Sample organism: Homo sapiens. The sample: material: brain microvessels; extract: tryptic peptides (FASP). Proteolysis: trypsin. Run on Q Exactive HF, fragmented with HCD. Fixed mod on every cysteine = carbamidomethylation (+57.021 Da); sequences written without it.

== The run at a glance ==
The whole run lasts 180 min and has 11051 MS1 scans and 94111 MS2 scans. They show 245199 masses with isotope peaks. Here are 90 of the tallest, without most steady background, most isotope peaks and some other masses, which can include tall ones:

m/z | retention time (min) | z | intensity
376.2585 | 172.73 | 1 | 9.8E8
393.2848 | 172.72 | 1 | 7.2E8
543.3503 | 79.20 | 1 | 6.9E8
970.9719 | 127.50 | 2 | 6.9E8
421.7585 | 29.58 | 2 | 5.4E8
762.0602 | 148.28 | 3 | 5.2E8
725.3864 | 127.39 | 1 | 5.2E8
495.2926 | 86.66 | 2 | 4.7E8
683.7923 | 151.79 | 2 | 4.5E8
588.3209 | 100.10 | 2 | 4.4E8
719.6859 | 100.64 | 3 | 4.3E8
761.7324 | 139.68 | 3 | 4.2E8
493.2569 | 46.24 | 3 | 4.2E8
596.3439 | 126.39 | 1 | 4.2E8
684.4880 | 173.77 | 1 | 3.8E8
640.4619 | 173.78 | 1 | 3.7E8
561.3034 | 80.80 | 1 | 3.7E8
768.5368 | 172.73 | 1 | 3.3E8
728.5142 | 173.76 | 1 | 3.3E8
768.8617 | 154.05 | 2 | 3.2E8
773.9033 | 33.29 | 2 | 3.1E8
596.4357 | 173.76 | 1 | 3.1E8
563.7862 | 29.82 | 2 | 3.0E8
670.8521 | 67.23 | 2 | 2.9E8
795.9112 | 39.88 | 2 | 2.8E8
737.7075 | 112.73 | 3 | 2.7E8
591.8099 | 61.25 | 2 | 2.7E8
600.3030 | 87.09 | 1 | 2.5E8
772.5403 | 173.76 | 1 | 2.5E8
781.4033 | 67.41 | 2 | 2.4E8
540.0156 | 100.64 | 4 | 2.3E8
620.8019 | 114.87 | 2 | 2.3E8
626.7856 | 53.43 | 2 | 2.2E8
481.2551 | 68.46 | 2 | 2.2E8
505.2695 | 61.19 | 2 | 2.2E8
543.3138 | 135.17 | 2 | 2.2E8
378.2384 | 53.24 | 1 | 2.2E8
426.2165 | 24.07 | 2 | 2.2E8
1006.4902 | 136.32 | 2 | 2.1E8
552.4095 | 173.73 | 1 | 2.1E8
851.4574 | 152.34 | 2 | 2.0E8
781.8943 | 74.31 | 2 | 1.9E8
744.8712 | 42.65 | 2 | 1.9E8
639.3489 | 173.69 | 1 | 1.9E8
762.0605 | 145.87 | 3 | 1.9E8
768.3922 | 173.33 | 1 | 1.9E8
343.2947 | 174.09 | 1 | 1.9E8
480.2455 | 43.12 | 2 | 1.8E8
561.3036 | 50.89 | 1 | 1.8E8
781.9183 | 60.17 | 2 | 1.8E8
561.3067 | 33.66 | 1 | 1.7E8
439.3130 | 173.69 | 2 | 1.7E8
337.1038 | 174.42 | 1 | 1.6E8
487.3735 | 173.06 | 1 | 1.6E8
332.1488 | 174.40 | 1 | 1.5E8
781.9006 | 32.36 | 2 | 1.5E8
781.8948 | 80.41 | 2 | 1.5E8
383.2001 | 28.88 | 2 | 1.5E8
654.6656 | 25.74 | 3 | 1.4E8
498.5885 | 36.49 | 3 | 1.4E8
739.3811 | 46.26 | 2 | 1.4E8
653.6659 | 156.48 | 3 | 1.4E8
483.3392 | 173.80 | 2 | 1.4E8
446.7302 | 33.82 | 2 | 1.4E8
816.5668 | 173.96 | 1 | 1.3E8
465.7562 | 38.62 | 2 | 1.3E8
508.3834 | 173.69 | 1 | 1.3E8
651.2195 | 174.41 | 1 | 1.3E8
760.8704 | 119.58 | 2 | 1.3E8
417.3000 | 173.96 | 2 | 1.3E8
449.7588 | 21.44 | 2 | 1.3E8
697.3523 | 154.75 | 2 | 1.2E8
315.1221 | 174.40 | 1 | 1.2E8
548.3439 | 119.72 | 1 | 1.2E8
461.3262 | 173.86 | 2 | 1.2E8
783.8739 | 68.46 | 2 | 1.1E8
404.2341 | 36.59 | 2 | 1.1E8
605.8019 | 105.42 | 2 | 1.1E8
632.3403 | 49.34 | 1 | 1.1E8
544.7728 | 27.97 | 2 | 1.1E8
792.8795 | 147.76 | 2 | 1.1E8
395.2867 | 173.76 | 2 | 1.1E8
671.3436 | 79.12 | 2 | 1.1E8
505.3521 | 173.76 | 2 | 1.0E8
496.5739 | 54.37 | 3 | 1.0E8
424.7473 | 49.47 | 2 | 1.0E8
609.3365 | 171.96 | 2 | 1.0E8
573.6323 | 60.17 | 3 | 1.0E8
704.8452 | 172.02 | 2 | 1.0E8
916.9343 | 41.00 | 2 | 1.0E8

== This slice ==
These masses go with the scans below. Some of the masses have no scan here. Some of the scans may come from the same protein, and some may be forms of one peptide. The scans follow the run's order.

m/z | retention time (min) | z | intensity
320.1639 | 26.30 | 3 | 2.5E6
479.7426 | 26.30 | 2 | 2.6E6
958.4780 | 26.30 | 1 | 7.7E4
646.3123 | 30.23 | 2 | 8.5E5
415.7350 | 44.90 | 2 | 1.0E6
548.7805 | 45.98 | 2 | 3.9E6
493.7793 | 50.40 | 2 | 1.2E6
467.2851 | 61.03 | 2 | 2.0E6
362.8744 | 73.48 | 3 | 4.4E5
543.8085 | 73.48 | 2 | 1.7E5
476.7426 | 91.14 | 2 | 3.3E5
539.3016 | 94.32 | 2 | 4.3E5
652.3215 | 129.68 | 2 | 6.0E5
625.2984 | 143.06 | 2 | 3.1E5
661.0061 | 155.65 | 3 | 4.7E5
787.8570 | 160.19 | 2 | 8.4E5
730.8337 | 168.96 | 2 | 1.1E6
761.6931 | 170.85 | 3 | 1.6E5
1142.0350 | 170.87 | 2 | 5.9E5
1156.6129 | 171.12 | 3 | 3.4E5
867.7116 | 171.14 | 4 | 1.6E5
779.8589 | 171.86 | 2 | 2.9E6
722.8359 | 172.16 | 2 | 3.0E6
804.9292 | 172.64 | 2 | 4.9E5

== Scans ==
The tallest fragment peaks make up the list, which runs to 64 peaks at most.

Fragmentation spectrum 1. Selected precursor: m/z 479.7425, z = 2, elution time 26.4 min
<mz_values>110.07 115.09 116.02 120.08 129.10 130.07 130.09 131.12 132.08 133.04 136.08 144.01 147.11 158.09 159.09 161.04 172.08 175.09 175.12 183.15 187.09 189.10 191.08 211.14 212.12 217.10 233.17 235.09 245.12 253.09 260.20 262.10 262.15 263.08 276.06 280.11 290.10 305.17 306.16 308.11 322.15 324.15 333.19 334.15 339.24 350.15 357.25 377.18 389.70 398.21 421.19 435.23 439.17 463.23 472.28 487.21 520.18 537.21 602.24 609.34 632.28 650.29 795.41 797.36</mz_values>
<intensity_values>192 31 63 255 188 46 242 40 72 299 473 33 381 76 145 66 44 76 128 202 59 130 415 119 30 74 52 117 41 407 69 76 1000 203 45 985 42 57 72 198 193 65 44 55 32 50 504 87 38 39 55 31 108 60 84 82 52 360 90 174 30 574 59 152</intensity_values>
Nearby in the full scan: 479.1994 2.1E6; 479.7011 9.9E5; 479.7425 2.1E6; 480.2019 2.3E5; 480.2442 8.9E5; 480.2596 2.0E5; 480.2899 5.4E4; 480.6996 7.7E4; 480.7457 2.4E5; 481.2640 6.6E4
Top hit: YWHDPIK
Confidence: firm
Next best: none
Protein: Palmitoyl-protein thioesterase 1 (PPT1, P50897)
Assignments:
- 357.25: y3+
- 136.08: Imm-Y
- 147.11: y1+
- 130.09: y1-NH3+
- 322.15: a2+
- 110.07: Imm-H
- 129.10: y1-H2O+
- 609.34: y5+
- 159.09: Imm-W
- 439.17: int WHD
- 602.24: b4+
- 472.28: y4+
- 487.21: b3+
- 260.20: y2+
- 463.23: int HDPI
- 795.41: y6+
- 305.17: y5++
- 350.15: b2+
- 398.21: y6++
- 389.70: y6-NH3++
- 339.24: y3-H2O+

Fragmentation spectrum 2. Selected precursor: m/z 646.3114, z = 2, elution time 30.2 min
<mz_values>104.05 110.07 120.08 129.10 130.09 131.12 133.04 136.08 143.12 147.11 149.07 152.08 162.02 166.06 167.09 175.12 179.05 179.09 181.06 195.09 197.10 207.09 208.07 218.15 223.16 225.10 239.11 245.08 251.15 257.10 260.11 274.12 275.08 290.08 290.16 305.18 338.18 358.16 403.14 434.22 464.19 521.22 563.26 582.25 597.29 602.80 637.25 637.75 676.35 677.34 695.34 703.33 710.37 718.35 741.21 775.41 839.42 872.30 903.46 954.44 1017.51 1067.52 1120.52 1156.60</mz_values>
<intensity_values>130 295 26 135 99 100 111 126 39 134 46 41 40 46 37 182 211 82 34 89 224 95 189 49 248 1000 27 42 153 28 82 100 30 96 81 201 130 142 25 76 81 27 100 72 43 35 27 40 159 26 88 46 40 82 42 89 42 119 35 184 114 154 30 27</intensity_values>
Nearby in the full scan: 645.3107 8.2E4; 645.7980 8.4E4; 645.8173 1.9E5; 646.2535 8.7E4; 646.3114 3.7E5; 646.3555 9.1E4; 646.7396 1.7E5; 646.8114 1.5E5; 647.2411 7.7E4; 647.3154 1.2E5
Top hit: SHIDELYESAK
Confidence: firm
Next best: none
Protein: Glutaminase kidney isoform, mitochondrial (GLS, O94925)
Assignments:
- 225.10: b2+
- 110.07: Imm-H
- 223.16: int HI-CO
- 197.10: a2+
- 305.18: y3+
- 954.44: y8+
- 1067.52: y9+
- 251.15: int HI
- 358.16: int IDE
- 129.10: y1-H2O+
- 147.11: y1+
- 338.18: b3+
- 136.08: Imm-Y
- 130.09: y1-NH3+
- 207.09: b2-H2O+
- 695.34: b6+
- 434.22: y4+
- 582.25: b5+
- 218.15: y2+
- 597.29: y5+
- 245.08: int DE
- 839.42: y7+
- 710.37: y6+
- 602.80: y10++
- 521.22: int DELY

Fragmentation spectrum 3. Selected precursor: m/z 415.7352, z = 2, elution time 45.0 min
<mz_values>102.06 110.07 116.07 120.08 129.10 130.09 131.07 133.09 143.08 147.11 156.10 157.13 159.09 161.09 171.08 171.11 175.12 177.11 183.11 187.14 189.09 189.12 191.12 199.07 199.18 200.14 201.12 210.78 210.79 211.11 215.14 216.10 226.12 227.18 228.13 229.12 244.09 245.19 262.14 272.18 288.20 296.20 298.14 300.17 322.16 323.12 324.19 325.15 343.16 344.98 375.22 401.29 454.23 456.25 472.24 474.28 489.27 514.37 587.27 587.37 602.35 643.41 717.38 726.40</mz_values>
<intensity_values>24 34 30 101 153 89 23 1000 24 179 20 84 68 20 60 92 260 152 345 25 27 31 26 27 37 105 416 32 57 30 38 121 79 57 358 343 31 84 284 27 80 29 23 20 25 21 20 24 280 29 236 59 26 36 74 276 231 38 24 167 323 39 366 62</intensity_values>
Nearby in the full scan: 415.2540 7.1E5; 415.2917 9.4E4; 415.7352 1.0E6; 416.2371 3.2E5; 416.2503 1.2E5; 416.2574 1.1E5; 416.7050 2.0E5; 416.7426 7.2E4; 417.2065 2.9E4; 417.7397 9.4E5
Top hit: LDLNLDK
Confidence: firm
Next best: none
Protein: Integral membrane protein 2B (ITM2B, Q9Y287)
Assignments:
- 201.12: a2+
- 717.38: y6+
- 229.12: b2+
- 602.35: y5+
- 262.14: y2+
- 343.16: int DLN
- 375.22: y3+
- 489.27: y4+
- 147.11: y1+
- 129.10: y1-H2O+
- 130.09: y1-NH3+
- 472.24: y4-NH3+
- 456.25: b4+
- 211.11: b2-H2O+
- 324.19: b3-H2O+

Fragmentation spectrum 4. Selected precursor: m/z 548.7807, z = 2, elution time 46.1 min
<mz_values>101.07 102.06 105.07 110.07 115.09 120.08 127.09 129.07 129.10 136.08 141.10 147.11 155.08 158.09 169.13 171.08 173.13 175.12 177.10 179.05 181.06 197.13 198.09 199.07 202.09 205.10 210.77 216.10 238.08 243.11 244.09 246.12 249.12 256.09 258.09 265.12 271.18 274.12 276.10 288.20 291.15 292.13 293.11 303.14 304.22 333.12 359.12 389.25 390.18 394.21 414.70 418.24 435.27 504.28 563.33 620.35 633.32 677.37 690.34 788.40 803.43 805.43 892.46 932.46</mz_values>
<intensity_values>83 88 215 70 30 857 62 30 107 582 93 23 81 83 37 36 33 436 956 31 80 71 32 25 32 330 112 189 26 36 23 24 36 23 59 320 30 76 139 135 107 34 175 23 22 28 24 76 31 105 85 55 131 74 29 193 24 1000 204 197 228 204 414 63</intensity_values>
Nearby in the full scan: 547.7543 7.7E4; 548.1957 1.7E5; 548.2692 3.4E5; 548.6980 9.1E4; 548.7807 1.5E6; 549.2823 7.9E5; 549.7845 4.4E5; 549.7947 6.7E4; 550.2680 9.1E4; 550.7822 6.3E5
Top hit: GFSQGGQFLR
Confidence: firm
Next best: none
Protein: Palmitoyl-protein thioesterase 1 (PPT1, P50897)
Assignments:
- 677.37: y6+
- 177.10: a2+
- 120.08: Imm-F
- 175.12: y1+
- 892.46: y8+
- 205.10: b2+
- 805.43: y7+
- 788.40: y7-NH3+
- 620.35: y5+
- 216.10: int SQ
- 288.20: y2+
- 435.27: y3+
- 158.09: y1-NH3+
- 101.07: Imm-Q
- 274.12: b3-H2O+
- 418.24: y3-NH3+
- 243.11: int QGG
- 292.13: b3+
- 198.09: int SQ-H2O
- 390.18: int GGQF
- 271.18: y2-NH3+
- 563.33: y4+

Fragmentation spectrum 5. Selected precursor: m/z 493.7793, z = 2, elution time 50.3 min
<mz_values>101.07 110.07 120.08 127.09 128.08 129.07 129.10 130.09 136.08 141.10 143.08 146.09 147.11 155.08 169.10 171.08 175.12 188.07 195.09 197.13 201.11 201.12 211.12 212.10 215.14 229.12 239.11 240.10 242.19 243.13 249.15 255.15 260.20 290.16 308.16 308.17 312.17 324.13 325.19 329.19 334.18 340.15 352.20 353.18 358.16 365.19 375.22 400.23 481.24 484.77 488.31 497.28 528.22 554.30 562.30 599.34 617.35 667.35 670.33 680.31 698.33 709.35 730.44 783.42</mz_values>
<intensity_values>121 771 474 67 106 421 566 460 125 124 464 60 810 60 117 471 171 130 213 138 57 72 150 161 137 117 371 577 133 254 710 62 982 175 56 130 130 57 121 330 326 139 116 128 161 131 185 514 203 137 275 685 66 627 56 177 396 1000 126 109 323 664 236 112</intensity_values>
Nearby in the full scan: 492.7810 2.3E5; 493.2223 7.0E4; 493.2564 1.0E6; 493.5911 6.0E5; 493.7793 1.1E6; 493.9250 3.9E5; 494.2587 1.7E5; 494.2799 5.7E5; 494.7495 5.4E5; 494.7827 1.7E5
Top hit: QQIELDLK
Confidence: firm
Next best: none
Protein: Eukaryotic initiation factor 4A-I (EIF4A1, P60842)
Assignments:
- 260.20: y2+
- 147.11: y1+
- 709.35: b6-H2O+
- 240.10: b2-NH3+
- 129.10: y1-H2O+
- 130.09: y1-NH3+
- 617.35: y5+
- 239.11: b2-H2O+
- 488.31: y4+
- 730.44: y6+
- 481.24: b4-H2O+
- 375.22: y3+
- 599.34: y5-H2O+
- 358.16: int ELD
- 340.15: int ELD-H2O
- 484.77: prec-H2O++
- 242.19: y2-H2O+
- 353.18: b3-NH3+
- 101.07: a1+
- 352.20: b3-H2O+

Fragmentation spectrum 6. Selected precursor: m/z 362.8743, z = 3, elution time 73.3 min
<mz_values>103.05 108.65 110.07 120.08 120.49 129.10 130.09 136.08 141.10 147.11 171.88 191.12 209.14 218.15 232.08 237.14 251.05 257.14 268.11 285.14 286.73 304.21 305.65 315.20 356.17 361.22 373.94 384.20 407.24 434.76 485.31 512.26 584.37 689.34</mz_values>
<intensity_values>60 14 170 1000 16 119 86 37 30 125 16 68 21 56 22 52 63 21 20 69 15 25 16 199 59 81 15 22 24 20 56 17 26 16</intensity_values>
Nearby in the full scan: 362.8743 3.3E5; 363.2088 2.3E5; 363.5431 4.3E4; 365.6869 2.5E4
Top hit: FAFHVGLPAK
Confidence: firm
Next best: none
Protein: Glutaminase kidney isoform, mitochondrial (GLS, O94925) (or a close relative)
Assignments:
- 120.08: Imm-F
- 315.20: y3+
- 110.07: Imm-H
- 147.11: y1+
- 129.10: y1-H2O+
- 130.09: y1-NH3+
- 361.22: y7++
- 285.14: int FH
- 191.12: a2+
- 356.17: int AFH
- 218.15: y2+
- 485.31: y5+
- 237.14: int HV
- 584.37: y6+
- 407.24: int HVGL
- 384.20: int FHV
- 209.14: int HV-CO
- 257.14: int FH-CO
- 434.76: y8++

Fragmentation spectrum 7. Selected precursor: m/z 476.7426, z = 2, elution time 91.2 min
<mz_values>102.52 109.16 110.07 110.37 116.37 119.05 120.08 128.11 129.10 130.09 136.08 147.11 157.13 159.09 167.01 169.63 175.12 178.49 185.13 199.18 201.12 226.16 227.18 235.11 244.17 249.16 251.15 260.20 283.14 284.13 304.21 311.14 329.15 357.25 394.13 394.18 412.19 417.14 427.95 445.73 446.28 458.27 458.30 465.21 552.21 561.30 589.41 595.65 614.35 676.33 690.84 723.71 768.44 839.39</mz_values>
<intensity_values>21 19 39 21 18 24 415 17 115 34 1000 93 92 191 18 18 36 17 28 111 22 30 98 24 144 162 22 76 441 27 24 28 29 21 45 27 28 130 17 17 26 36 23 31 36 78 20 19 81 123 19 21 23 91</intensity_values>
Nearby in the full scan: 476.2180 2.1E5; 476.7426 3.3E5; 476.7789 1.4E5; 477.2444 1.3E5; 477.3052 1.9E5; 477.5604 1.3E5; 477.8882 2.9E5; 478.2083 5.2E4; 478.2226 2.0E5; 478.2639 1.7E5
Top hit: LYDDWLK
Confidence: good
Next best: none
Protein: Pre-mRNA-processing-splicing factor 8 (PRPF8, Q6P2Q9)
Assignments:
- 136.08: Imm-Y
- 159.09: Imm-W
- 249.16: a2+
- 417.14: int DDW
- 676.33: y5+
- 129.10: y1-H2O+
- 147.11: y1+
- 839.39: y6+
- 561.30: y4+
- 260.20: y2+
- 394.13: int YDD
- 130.09: y1-NH3+
- 446.28: y3+

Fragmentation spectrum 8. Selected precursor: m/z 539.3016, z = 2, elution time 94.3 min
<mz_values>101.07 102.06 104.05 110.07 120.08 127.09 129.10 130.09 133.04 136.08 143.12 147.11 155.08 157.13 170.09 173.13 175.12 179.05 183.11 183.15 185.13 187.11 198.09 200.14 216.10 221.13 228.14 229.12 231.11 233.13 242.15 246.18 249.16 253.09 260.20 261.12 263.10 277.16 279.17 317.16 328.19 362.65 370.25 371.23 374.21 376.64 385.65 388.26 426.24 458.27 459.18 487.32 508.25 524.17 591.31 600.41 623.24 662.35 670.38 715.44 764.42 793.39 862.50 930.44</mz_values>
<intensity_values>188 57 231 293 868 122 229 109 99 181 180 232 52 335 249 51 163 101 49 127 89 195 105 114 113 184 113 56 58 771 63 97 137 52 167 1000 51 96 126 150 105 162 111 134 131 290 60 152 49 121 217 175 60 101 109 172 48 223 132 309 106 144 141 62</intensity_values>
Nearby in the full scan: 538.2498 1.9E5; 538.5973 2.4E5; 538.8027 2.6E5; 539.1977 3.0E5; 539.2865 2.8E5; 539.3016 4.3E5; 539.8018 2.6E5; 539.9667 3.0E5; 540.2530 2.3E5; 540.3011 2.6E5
Top hit: GGTFDLVQLK
Confidence: firm
Next best: none
Protein: 5'-nucleotidase (NT5E, P21589)
Assignments:
- 120.08: Imm-F
- 715.44: y6+
- 147.11: y1+
- 129.10: y1-H2O+
- 101.07: Imm-Q
- 487.32: y4+
- 600.41: y5+
- 260.20: y2+
- 388.26: y3+
- 862.50: y7+
- 371.23: y3-NH3+
- 216.10: b3+
- 370.25: y3-H2O+
- 130.09: y1-NH3+
- 328.19: int DLV
- 198.09: b3-H2O+

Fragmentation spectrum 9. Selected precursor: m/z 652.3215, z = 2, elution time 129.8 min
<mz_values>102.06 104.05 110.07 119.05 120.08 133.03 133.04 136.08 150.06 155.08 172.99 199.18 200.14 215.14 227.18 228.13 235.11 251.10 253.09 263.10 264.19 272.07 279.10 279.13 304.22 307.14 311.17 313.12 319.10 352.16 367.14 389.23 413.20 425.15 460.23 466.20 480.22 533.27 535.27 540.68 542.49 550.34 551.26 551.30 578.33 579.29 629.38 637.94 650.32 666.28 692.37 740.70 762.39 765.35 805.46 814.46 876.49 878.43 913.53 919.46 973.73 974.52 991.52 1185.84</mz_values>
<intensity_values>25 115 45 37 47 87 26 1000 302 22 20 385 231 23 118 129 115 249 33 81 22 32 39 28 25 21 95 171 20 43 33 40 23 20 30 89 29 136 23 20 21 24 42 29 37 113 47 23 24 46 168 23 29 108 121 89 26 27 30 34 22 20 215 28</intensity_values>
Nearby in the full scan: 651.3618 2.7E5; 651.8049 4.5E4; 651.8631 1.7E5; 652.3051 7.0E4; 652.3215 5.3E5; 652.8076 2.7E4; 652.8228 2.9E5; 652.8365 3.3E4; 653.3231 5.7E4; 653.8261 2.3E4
Top hit: LIVDHNIADYM
Confidence: firm
Next best: none
Protein: Pre-mRNA-processing-splicing factor 8 (PRPF8, Q6P2Q9)
Assignments:
- 136.08: Imm-Y
- 199.18: a2+
- 150.06: y1+
- 251.10: int DY-CO
- 200.14: int NI-CO
- 991.52: b9+
- 313.12: y2+
- 692.37: b6+
- 228.13: int NI
- 805.46: b7+
- 227.18: b2+
- 104.05: Imm-M
- 466.20: int VDHN
- 110.07: Imm-H
- 352.16: int VDH
- 279.10: int DY
- 578.33: b5+
- 253.09: int DH
- 367.14: int DHN
- 480.22: int DHNI
- 876.49: b8+
- 550.34: a5+

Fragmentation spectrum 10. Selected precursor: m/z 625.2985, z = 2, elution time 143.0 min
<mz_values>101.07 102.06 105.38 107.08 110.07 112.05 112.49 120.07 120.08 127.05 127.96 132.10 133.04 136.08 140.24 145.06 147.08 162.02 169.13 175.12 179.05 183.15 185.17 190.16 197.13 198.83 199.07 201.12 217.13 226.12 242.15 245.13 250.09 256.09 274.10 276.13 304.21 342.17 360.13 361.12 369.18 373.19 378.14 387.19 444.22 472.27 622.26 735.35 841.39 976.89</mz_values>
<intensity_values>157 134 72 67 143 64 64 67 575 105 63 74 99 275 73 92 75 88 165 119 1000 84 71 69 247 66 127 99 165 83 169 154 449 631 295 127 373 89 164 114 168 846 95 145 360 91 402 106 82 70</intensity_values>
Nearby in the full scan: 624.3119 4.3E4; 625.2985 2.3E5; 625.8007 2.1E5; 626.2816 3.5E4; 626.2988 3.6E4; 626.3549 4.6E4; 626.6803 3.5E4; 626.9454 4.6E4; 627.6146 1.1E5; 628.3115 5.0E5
Top hit: GSELQLPFQAC
Confidence: firm
Next best: none
Protein: Pre-mRNA-processing-splicing factor 8 (PRPF8, Q6P2Q9)
Assignments:
- 179.05: y1+
- 373.19: int PFQ
- 256.09: b3-H2O+
- 120.08: Imm-F
- 250.09: y2+
- 622.26: y5+
- 444.22: int PFQA
- 274.10: b3+
- 242.15: int LQ
- 369.18: b4-H2O+
- 217.13: int PF-CO
- 360.13: y3-H2O+
- 101.07: Imm-Q
- 245.13: int PF
- 387.19: b4+
- 102.06: Imm-E
- 276.13: int FQ
- 361.12: y3-NH3+
- 735.35: y6+
- 127.05: b2-H2O+
- 133.04: Imm-C(cam)
- 378.14: y3+
- 145.06: b2+

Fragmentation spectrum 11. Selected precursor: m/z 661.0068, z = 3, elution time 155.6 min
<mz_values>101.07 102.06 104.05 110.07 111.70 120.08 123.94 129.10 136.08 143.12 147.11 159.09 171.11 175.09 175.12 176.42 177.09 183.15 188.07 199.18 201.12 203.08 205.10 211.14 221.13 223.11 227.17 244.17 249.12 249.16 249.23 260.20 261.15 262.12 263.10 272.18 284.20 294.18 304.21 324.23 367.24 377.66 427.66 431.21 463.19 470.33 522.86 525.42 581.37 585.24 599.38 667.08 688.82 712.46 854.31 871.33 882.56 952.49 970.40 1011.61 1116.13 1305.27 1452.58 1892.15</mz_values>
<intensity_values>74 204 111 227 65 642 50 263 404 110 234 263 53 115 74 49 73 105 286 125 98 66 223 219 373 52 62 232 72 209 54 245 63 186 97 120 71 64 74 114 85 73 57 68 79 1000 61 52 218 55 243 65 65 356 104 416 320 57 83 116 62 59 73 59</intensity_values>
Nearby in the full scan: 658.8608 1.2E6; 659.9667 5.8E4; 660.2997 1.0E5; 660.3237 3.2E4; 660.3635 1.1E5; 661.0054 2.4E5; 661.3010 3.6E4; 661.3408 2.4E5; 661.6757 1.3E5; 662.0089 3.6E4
Top hit: GNHEFDNGVEGLIEPLLK
Confidence: firm
Next best: none
Protein: 5'-nucleotidase (NT5E, P21589)
Assignments:
- 470.33: y4+
- 120.08: Imm-F
- 871.33: b8+
- 712.46: y6+
- 882.56: y8+
- 129.10: y1-H2O+
- 260.20: y2+
- 599.38: y5+
- 147.11: y1+
- 110.07: Imm-H
- 211.14: int PL
- 581.37: y5-H2O+
- 102.06: Imm-E
- 199.18: int LI-CO
- 1011.61: y9+
- 324.23: int PLL
- 143.12: int GL-CO
- 183.15: int PL-CO
- 854.31: b8-NH3+
- 263.10: int FD
- 970.40: b9+
- 284.20: int GLI
- 227.17: int LI
- 427.66: b8-NH3++
- 585.24: b5+
- 171.11: int GL

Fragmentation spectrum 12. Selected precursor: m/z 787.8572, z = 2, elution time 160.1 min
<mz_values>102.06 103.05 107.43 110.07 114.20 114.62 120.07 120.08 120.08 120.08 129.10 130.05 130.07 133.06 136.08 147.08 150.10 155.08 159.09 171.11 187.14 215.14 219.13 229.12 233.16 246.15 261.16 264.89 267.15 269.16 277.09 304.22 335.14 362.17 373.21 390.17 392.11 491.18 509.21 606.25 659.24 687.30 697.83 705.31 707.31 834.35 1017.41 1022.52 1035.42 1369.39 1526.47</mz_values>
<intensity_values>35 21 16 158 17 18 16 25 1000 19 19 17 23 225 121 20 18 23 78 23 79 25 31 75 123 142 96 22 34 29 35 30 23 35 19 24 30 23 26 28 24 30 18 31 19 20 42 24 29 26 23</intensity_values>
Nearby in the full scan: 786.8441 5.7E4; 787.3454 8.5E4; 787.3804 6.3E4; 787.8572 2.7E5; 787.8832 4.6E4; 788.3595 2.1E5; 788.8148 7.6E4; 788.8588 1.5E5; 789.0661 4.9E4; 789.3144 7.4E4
Top hit: TLM(+15.99)EDVENSFFLN
Confidence: firm
Next best: none
Protein: Palmitoyl-protein thioesterase 1 (PPT1, P50897)
Assignments:
- 120.08: Imm-F
- 133.06: y1+
- 246.15: y2+
- 233.16: int FL-CO
- 261.16: int FL
- 187.14: a2+
- 229.12: y2-NH3+
- 1017.41: b9-H2O+
- 102.06: Imm-E
- 362.17: b3+
- 277.09: int M(+15.99)E
- 705.31: b6+
- 687.30: b6-H2O+
- 392.11: int M(+15.99)ED
- 1035.42: b9+
- 606.25: b5+
- 215.14: b2+
- 390.17: int LM(+15.99)E
- 491.18: int M(+15.99)EDV
- 834.35: b7+

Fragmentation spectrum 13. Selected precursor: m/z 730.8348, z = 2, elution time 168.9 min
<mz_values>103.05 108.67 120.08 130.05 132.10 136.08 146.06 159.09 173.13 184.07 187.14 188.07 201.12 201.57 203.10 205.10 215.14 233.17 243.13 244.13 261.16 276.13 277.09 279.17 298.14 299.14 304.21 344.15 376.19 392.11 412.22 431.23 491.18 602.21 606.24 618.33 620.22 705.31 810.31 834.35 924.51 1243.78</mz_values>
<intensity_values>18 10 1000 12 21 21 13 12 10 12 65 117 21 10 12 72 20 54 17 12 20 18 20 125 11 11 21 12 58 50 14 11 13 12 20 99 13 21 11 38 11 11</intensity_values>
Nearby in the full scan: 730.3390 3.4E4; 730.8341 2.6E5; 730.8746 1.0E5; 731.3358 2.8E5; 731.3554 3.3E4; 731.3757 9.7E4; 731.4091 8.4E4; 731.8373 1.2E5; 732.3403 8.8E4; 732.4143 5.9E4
Against scan 12, this peptide measures about 114.04 Da lighter. Shared peaks include scan 12's b2+, b5+, b6+ and b7+. Shifted by that mass: scan 12's y2+ to 132.10 (y1+ here).
Top hit: TLM(+15.99)EDVENSFFL
Confidence: good
Next best: none
Protein: Palmitoyl-protein thioesterase 1 (PPT1, P50897)
Assignments:
- 120.08: Imm-F
- 279.17: y2+
- 187.14: a2+
- 392.11: int M(+15.99)ED
- 834.35: b7+
- 132.10: y1+
- 705.31: b6+
- 277.09: int M(+15.99)E
- 261.16: y2-H2O+
- 215.14: b2+
- 606.24: b5+
- 491.18: int M(+15.99)EDV
- 344.15: int EDV

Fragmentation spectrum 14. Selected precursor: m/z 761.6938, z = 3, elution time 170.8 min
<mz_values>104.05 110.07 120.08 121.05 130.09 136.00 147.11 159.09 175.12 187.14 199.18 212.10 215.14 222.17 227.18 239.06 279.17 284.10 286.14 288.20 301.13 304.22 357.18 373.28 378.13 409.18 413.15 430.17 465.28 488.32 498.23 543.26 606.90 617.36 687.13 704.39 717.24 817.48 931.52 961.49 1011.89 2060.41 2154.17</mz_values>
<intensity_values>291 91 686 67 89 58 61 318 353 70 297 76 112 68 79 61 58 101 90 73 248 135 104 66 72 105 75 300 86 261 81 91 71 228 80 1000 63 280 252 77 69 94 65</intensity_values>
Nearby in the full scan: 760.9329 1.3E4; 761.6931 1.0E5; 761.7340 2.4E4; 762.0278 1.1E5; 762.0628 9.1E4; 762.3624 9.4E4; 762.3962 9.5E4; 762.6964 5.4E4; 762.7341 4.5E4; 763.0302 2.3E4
Top hit: WNEIVDSFDDMNLSESLLR
Confidence: firm
Next best: none
Protein: Eukaryotic initiation factor 4A-I (EIF4A1, P60842)
Assignments:
- 704.39: y6+
- 120.08: Imm-F
- 175.12: y1+
- 159.09: Imm-W
- 430.17: b3+
- 199.18: int LL-CO
- 104.05: Imm-M
- 817.48: y7+
- 488.32: y4+
- 931.52: y8+
- 301.13: b2+
- 617.36: y5+
- 357.18: int NEI
- 284.10: b2-NH3+
- 543.26: b4+
- 227.18: int LL
- 413.15: b3-NH3+
- 288.20: y2+
- 378.13: int FDD

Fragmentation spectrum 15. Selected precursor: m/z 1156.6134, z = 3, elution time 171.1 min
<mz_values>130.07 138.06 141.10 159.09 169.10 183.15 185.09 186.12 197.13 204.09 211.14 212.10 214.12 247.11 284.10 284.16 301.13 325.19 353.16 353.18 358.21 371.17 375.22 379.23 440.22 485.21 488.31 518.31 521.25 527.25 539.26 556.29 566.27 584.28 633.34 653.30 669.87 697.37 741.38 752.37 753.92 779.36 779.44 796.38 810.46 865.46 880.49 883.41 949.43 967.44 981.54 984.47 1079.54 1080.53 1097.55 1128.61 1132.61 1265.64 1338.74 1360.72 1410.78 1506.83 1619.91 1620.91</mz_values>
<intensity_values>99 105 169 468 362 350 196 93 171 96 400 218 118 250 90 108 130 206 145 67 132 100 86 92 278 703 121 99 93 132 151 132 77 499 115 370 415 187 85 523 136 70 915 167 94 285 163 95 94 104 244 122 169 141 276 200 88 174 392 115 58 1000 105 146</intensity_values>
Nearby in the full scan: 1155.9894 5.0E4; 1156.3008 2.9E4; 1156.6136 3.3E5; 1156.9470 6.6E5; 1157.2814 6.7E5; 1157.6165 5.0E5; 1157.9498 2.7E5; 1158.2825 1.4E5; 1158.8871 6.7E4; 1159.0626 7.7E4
Top hit: LTSPNLDNELPAPSWNVLPAPLFTTPGHLLDK
Confidence: good
Next best: none
Protein: 2'-5'-oligoadenylate synthase 2 (OAS2, P29728)
Assignments:
- 1506.83: y14+
- 779.44: y7+
- 485.21: int PSWN
- 584.28: int PSWNV
- 159.09: Imm-W
- 669.87: y12++
- 211.14: int LP
- 1338.74: y12+
- 653.30: int PAPSWN
- 169.10: int PA
- 183.15: int LP-CO
- 440.22: int PNLD
- 1097.55: b10+
- 981.54: y9+
- 212.10: int PN
- 325.19: int PNL
- 1128.61: y10+
- 185.09: int SP
- 697.37: int PSWNVL
- 1265.64: b12+
- 197.13: b2-H2O+
- 1079.54: b10-H2O+
- 141.10: int PA-CO
- 880.49: y8+
- 539.26: int PAPSW
- 1620.91: y15+ isotope
- 353.16: int PSW-H2O
- 1080.53: b10-NH3+
- 753.92: y14++
- 556.29: y10-NH3++
- 358.21: int PLF
- 301.13: int WN
- 984.47: b9+
- 488.31: y4+
- 214.12: int NV
- 633.34: int PGHLLD
- 284.16: b3-H2O+
- 1619.91: y15+
- 967.44: b9-NH3+
- 371.17: int PSW
- 518.31: int PGHLL
- 810.46: y15++
- 186.12: int NV-CO
- 379.23: int LPAP
- 375.22: y3+
- 741.38: b7+
- 353.18: int PAPS

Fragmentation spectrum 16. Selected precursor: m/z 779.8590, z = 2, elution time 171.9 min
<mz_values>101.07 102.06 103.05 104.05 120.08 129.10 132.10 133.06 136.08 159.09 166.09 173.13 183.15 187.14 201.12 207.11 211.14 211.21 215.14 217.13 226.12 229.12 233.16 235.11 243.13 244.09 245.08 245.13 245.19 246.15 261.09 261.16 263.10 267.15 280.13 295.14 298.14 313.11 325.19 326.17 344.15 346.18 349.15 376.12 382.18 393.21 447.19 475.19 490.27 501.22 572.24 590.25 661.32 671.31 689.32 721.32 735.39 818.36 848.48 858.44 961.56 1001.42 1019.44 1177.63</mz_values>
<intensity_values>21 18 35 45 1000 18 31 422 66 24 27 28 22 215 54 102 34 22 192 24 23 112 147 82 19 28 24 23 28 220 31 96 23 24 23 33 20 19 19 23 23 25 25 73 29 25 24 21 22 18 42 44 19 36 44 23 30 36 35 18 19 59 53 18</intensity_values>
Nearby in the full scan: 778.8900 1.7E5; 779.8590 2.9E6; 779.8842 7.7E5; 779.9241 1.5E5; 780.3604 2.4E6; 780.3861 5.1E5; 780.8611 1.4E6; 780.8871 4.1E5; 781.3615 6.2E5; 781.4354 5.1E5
Compared with scan 12, this peptide measures about 16.00 Da lighter. Recurring here: scan 12's b2+, y1+ and y2+. Shifted by that mass: scan 12's b3+ to 346.18, b5+ to 590.25, b6+ to 689.32, b7+ to 818.36, b9+ to 1019.44.
Top hit: TLMEDVENSFFLN
Confidence: firm
Next best: none
Protein: Palmitoyl-protein thioesterase 1 (PPT1, P50897)
Assignments:
- 120.08: Imm-F
- 133.06: y1+
- 246.15: y2+
- 187.14: a2+
- 215.14: b2+
- 233.16: int FL-CO
- 229.12: y2-NH3+
- 207.11: int SF-CO
- 261.16: int FL
- 235.11: int SF
- 376.12: int MED
- 1001.42: b9-H2O+
- 1019.44: b9+
- 104.05: Imm-M
- 590.25: b5+
- 689.32: b6+
- 572.24: b5-H2O+
- 671.31: b6-H2O+
- 818.36: b7+
- 295.14: int FF
- 261.09: int ME
- 382.18: int SFF
- 244.09: int EN
- 346.18: b3+
- 349.15: int NSF
- 393.21: y3+
- 267.15: int FF-CO
- 245.08: int ED
- 344.15: int EDV
- 475.19: int MEDV
- 661.32: a6+
- 102.06: Imm-E

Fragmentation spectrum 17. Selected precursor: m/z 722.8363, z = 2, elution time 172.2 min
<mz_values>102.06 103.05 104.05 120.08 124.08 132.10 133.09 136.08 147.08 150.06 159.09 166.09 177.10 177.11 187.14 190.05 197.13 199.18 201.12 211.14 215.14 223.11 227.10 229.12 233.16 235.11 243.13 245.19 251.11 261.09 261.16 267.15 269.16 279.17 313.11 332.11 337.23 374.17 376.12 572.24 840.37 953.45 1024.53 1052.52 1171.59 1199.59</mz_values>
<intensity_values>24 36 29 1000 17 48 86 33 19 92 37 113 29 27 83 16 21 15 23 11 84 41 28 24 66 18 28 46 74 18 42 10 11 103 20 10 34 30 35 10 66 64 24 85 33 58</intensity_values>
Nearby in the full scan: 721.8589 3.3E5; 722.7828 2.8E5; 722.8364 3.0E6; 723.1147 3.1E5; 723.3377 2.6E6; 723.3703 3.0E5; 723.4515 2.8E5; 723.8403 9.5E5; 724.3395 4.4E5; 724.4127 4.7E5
Against scan 13, the neutral mass is about 16.00 Da lighter. The peaks in common include scan 13's b2+, y1+ and y2+.
Top hit: TLMEDVENSFFL
Confidence: tentative
Next best: none
Protein: Palmitoyl-protein thioesterase 1 (PPT1, P50897), if the peptide is right
Assignments:
- 120.08: Imm-F
- 279.17: y2+
- 215.14: b2+
- 187.14: a2+
- 132.10: y1+
- 261.16: y2-H2O+
- 376.12: int MED
- 374.17: int LME
- 104.05: Imm-M
- 229.12: int VE
- 102.06: Imm-E
- 201.12: int VE-CO
- 197.13: b2-H2O+
- 235.11: int SF
- 261.09: int ME
- 572.24: b5-H2O+

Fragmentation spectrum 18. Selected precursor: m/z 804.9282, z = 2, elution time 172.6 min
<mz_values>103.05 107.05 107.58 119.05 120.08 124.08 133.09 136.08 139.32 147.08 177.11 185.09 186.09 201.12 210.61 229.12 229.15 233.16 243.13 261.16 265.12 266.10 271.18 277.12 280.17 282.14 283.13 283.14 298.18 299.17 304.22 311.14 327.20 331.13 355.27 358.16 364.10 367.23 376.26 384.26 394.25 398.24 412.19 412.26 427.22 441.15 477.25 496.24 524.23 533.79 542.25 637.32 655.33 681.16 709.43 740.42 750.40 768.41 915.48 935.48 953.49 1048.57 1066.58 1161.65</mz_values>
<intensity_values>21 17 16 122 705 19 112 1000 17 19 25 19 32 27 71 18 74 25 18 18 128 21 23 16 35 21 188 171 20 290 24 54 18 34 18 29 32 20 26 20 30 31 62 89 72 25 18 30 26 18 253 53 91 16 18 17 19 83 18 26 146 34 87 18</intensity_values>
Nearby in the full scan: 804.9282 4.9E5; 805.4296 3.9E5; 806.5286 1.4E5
Top hit: QGLLPSLEDLLFYT
Confidence: firm
Next best: none
Protein: Glutaminase kidney isoform, mitochondrial (GLS, O94925)
Assignments:
- 136.08: Imm-Y
- 120.08: Imm-F
- 299.17: b3+
- 542.25: int PSLED
- 283.13: y2+
- 283.14: int FY-CO
- 953.49: b9+
- 265.12: y2-H2O+
- 655.33: int PSLEDL
- 412.26: b4+
- 1066.58: b10+
- 427.22: int PSLE
- 412.19: y3-H2O+
- 311.14: int FY
- 280.17: int LPS-H2O
- 1048.57: b10-H2O+
- 186.09: b2+
- 394.25: b4-H2O+
- 358.16: int LED
- 201.12: int SL
- 935.48: b9-H2O+
- 233.16: int LF-CO
- 271.18: a3+
- 282.14: b3-NH3+
- 298.18: int LPS
- 384.26: a4+
- 185.09: int PS
- 243.13: int LE
- 261.16: int LF
- 1161.65: b11-H2O+
- 229.12: int DL
- 709.43: b7+

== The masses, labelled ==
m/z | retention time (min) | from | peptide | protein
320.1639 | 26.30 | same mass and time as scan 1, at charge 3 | YWHDPIK | PPT1
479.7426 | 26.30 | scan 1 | YWHDPIK | PPT1
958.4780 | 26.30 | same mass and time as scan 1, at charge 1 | YWHDPIK | PPT1
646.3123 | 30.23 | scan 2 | SHIDELYESAK | GLS
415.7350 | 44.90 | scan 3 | LDLNLDK | ITM2B
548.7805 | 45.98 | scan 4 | GFSQGGQFLR | PPT1
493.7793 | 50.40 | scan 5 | QQIELDLK | EIF4A1
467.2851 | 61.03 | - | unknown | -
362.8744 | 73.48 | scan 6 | FAFHVGLPAK | GLS (or a close relative)
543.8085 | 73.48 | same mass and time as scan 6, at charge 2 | FAFHVGLPAK | GLS (or a close relative)
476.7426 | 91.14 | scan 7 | LYDDWLK | PRPF8
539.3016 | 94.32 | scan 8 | GGTFDLVQLK | NT5E
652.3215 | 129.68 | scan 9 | LIVDHNIADYM | PRPF8
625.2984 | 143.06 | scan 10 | GSELQLPFQAC | PRPF8
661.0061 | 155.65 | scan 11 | GNHEFDNGVEGLIEPLLK | NT5E
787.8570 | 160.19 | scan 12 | TLM(+15.99)EDVENSFFLN | PPT1
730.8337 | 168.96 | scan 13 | TLM(+15.99)EDVENSFFL | PPT1
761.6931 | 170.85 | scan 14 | WNEIVDSFDDMNLSESLLR | EIF4A1
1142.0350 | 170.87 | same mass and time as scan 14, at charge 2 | WNEIVDSFDDMNLSESLLR | EIF4A1
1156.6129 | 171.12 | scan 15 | LTSPNLDNELPAPSWNVLPAPLFTTPGHLLDK | OAS2
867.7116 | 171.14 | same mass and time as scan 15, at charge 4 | LTSPNLDNELPAPSWNVLPAPLFTTPGHLLDK | OAS2
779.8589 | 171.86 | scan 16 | TLMEDVENSFFLN | PPT1
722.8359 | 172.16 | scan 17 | TLMEDVENSFFL (uncertain) | PPT1, if the peptide is right
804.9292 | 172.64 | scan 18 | QGLLPSLEDLLFYT | GLS

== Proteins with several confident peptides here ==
- Scans 1, 4, 12, 13 and 16: 4 peptides of Palmitoyl-protein thioesterase 1 (PPT1, P50897). These scans cover residues 75-87, 113-122 and 185-191 of its 306 residues. Scan 17 may belong here too.
- Scans 2, 6 and 18: 3 peptides of Glutaminase kidney isoform, mitochondrial (GLS, O94925). These scans cover residues 133-146, 229-239 and 472-481 of its 669 residues. 1 of the peptides could also come from a close relative.
- Scans 5 and 14: 2 peptides of Eukaryotic initiation factor 4A-I (EIF4A1, P60842). These scans cover residues 27-45 and 92-99 of its 406 residues.
- Scans 7, 9 and 10: 3 peptides of Pre-mRNA-processing-splicing factor 8 (PRPF8, Q6P2Q9). These scans cover residues 999-1009, 1886-1896 and 1919-1925 of its 2335 residues.
- Scans 8 and 11: 2 peptides of 5'-nucleotidase (NT5E, P21589). These scans cover residues 116-133 and 418-427 of its 574 residues.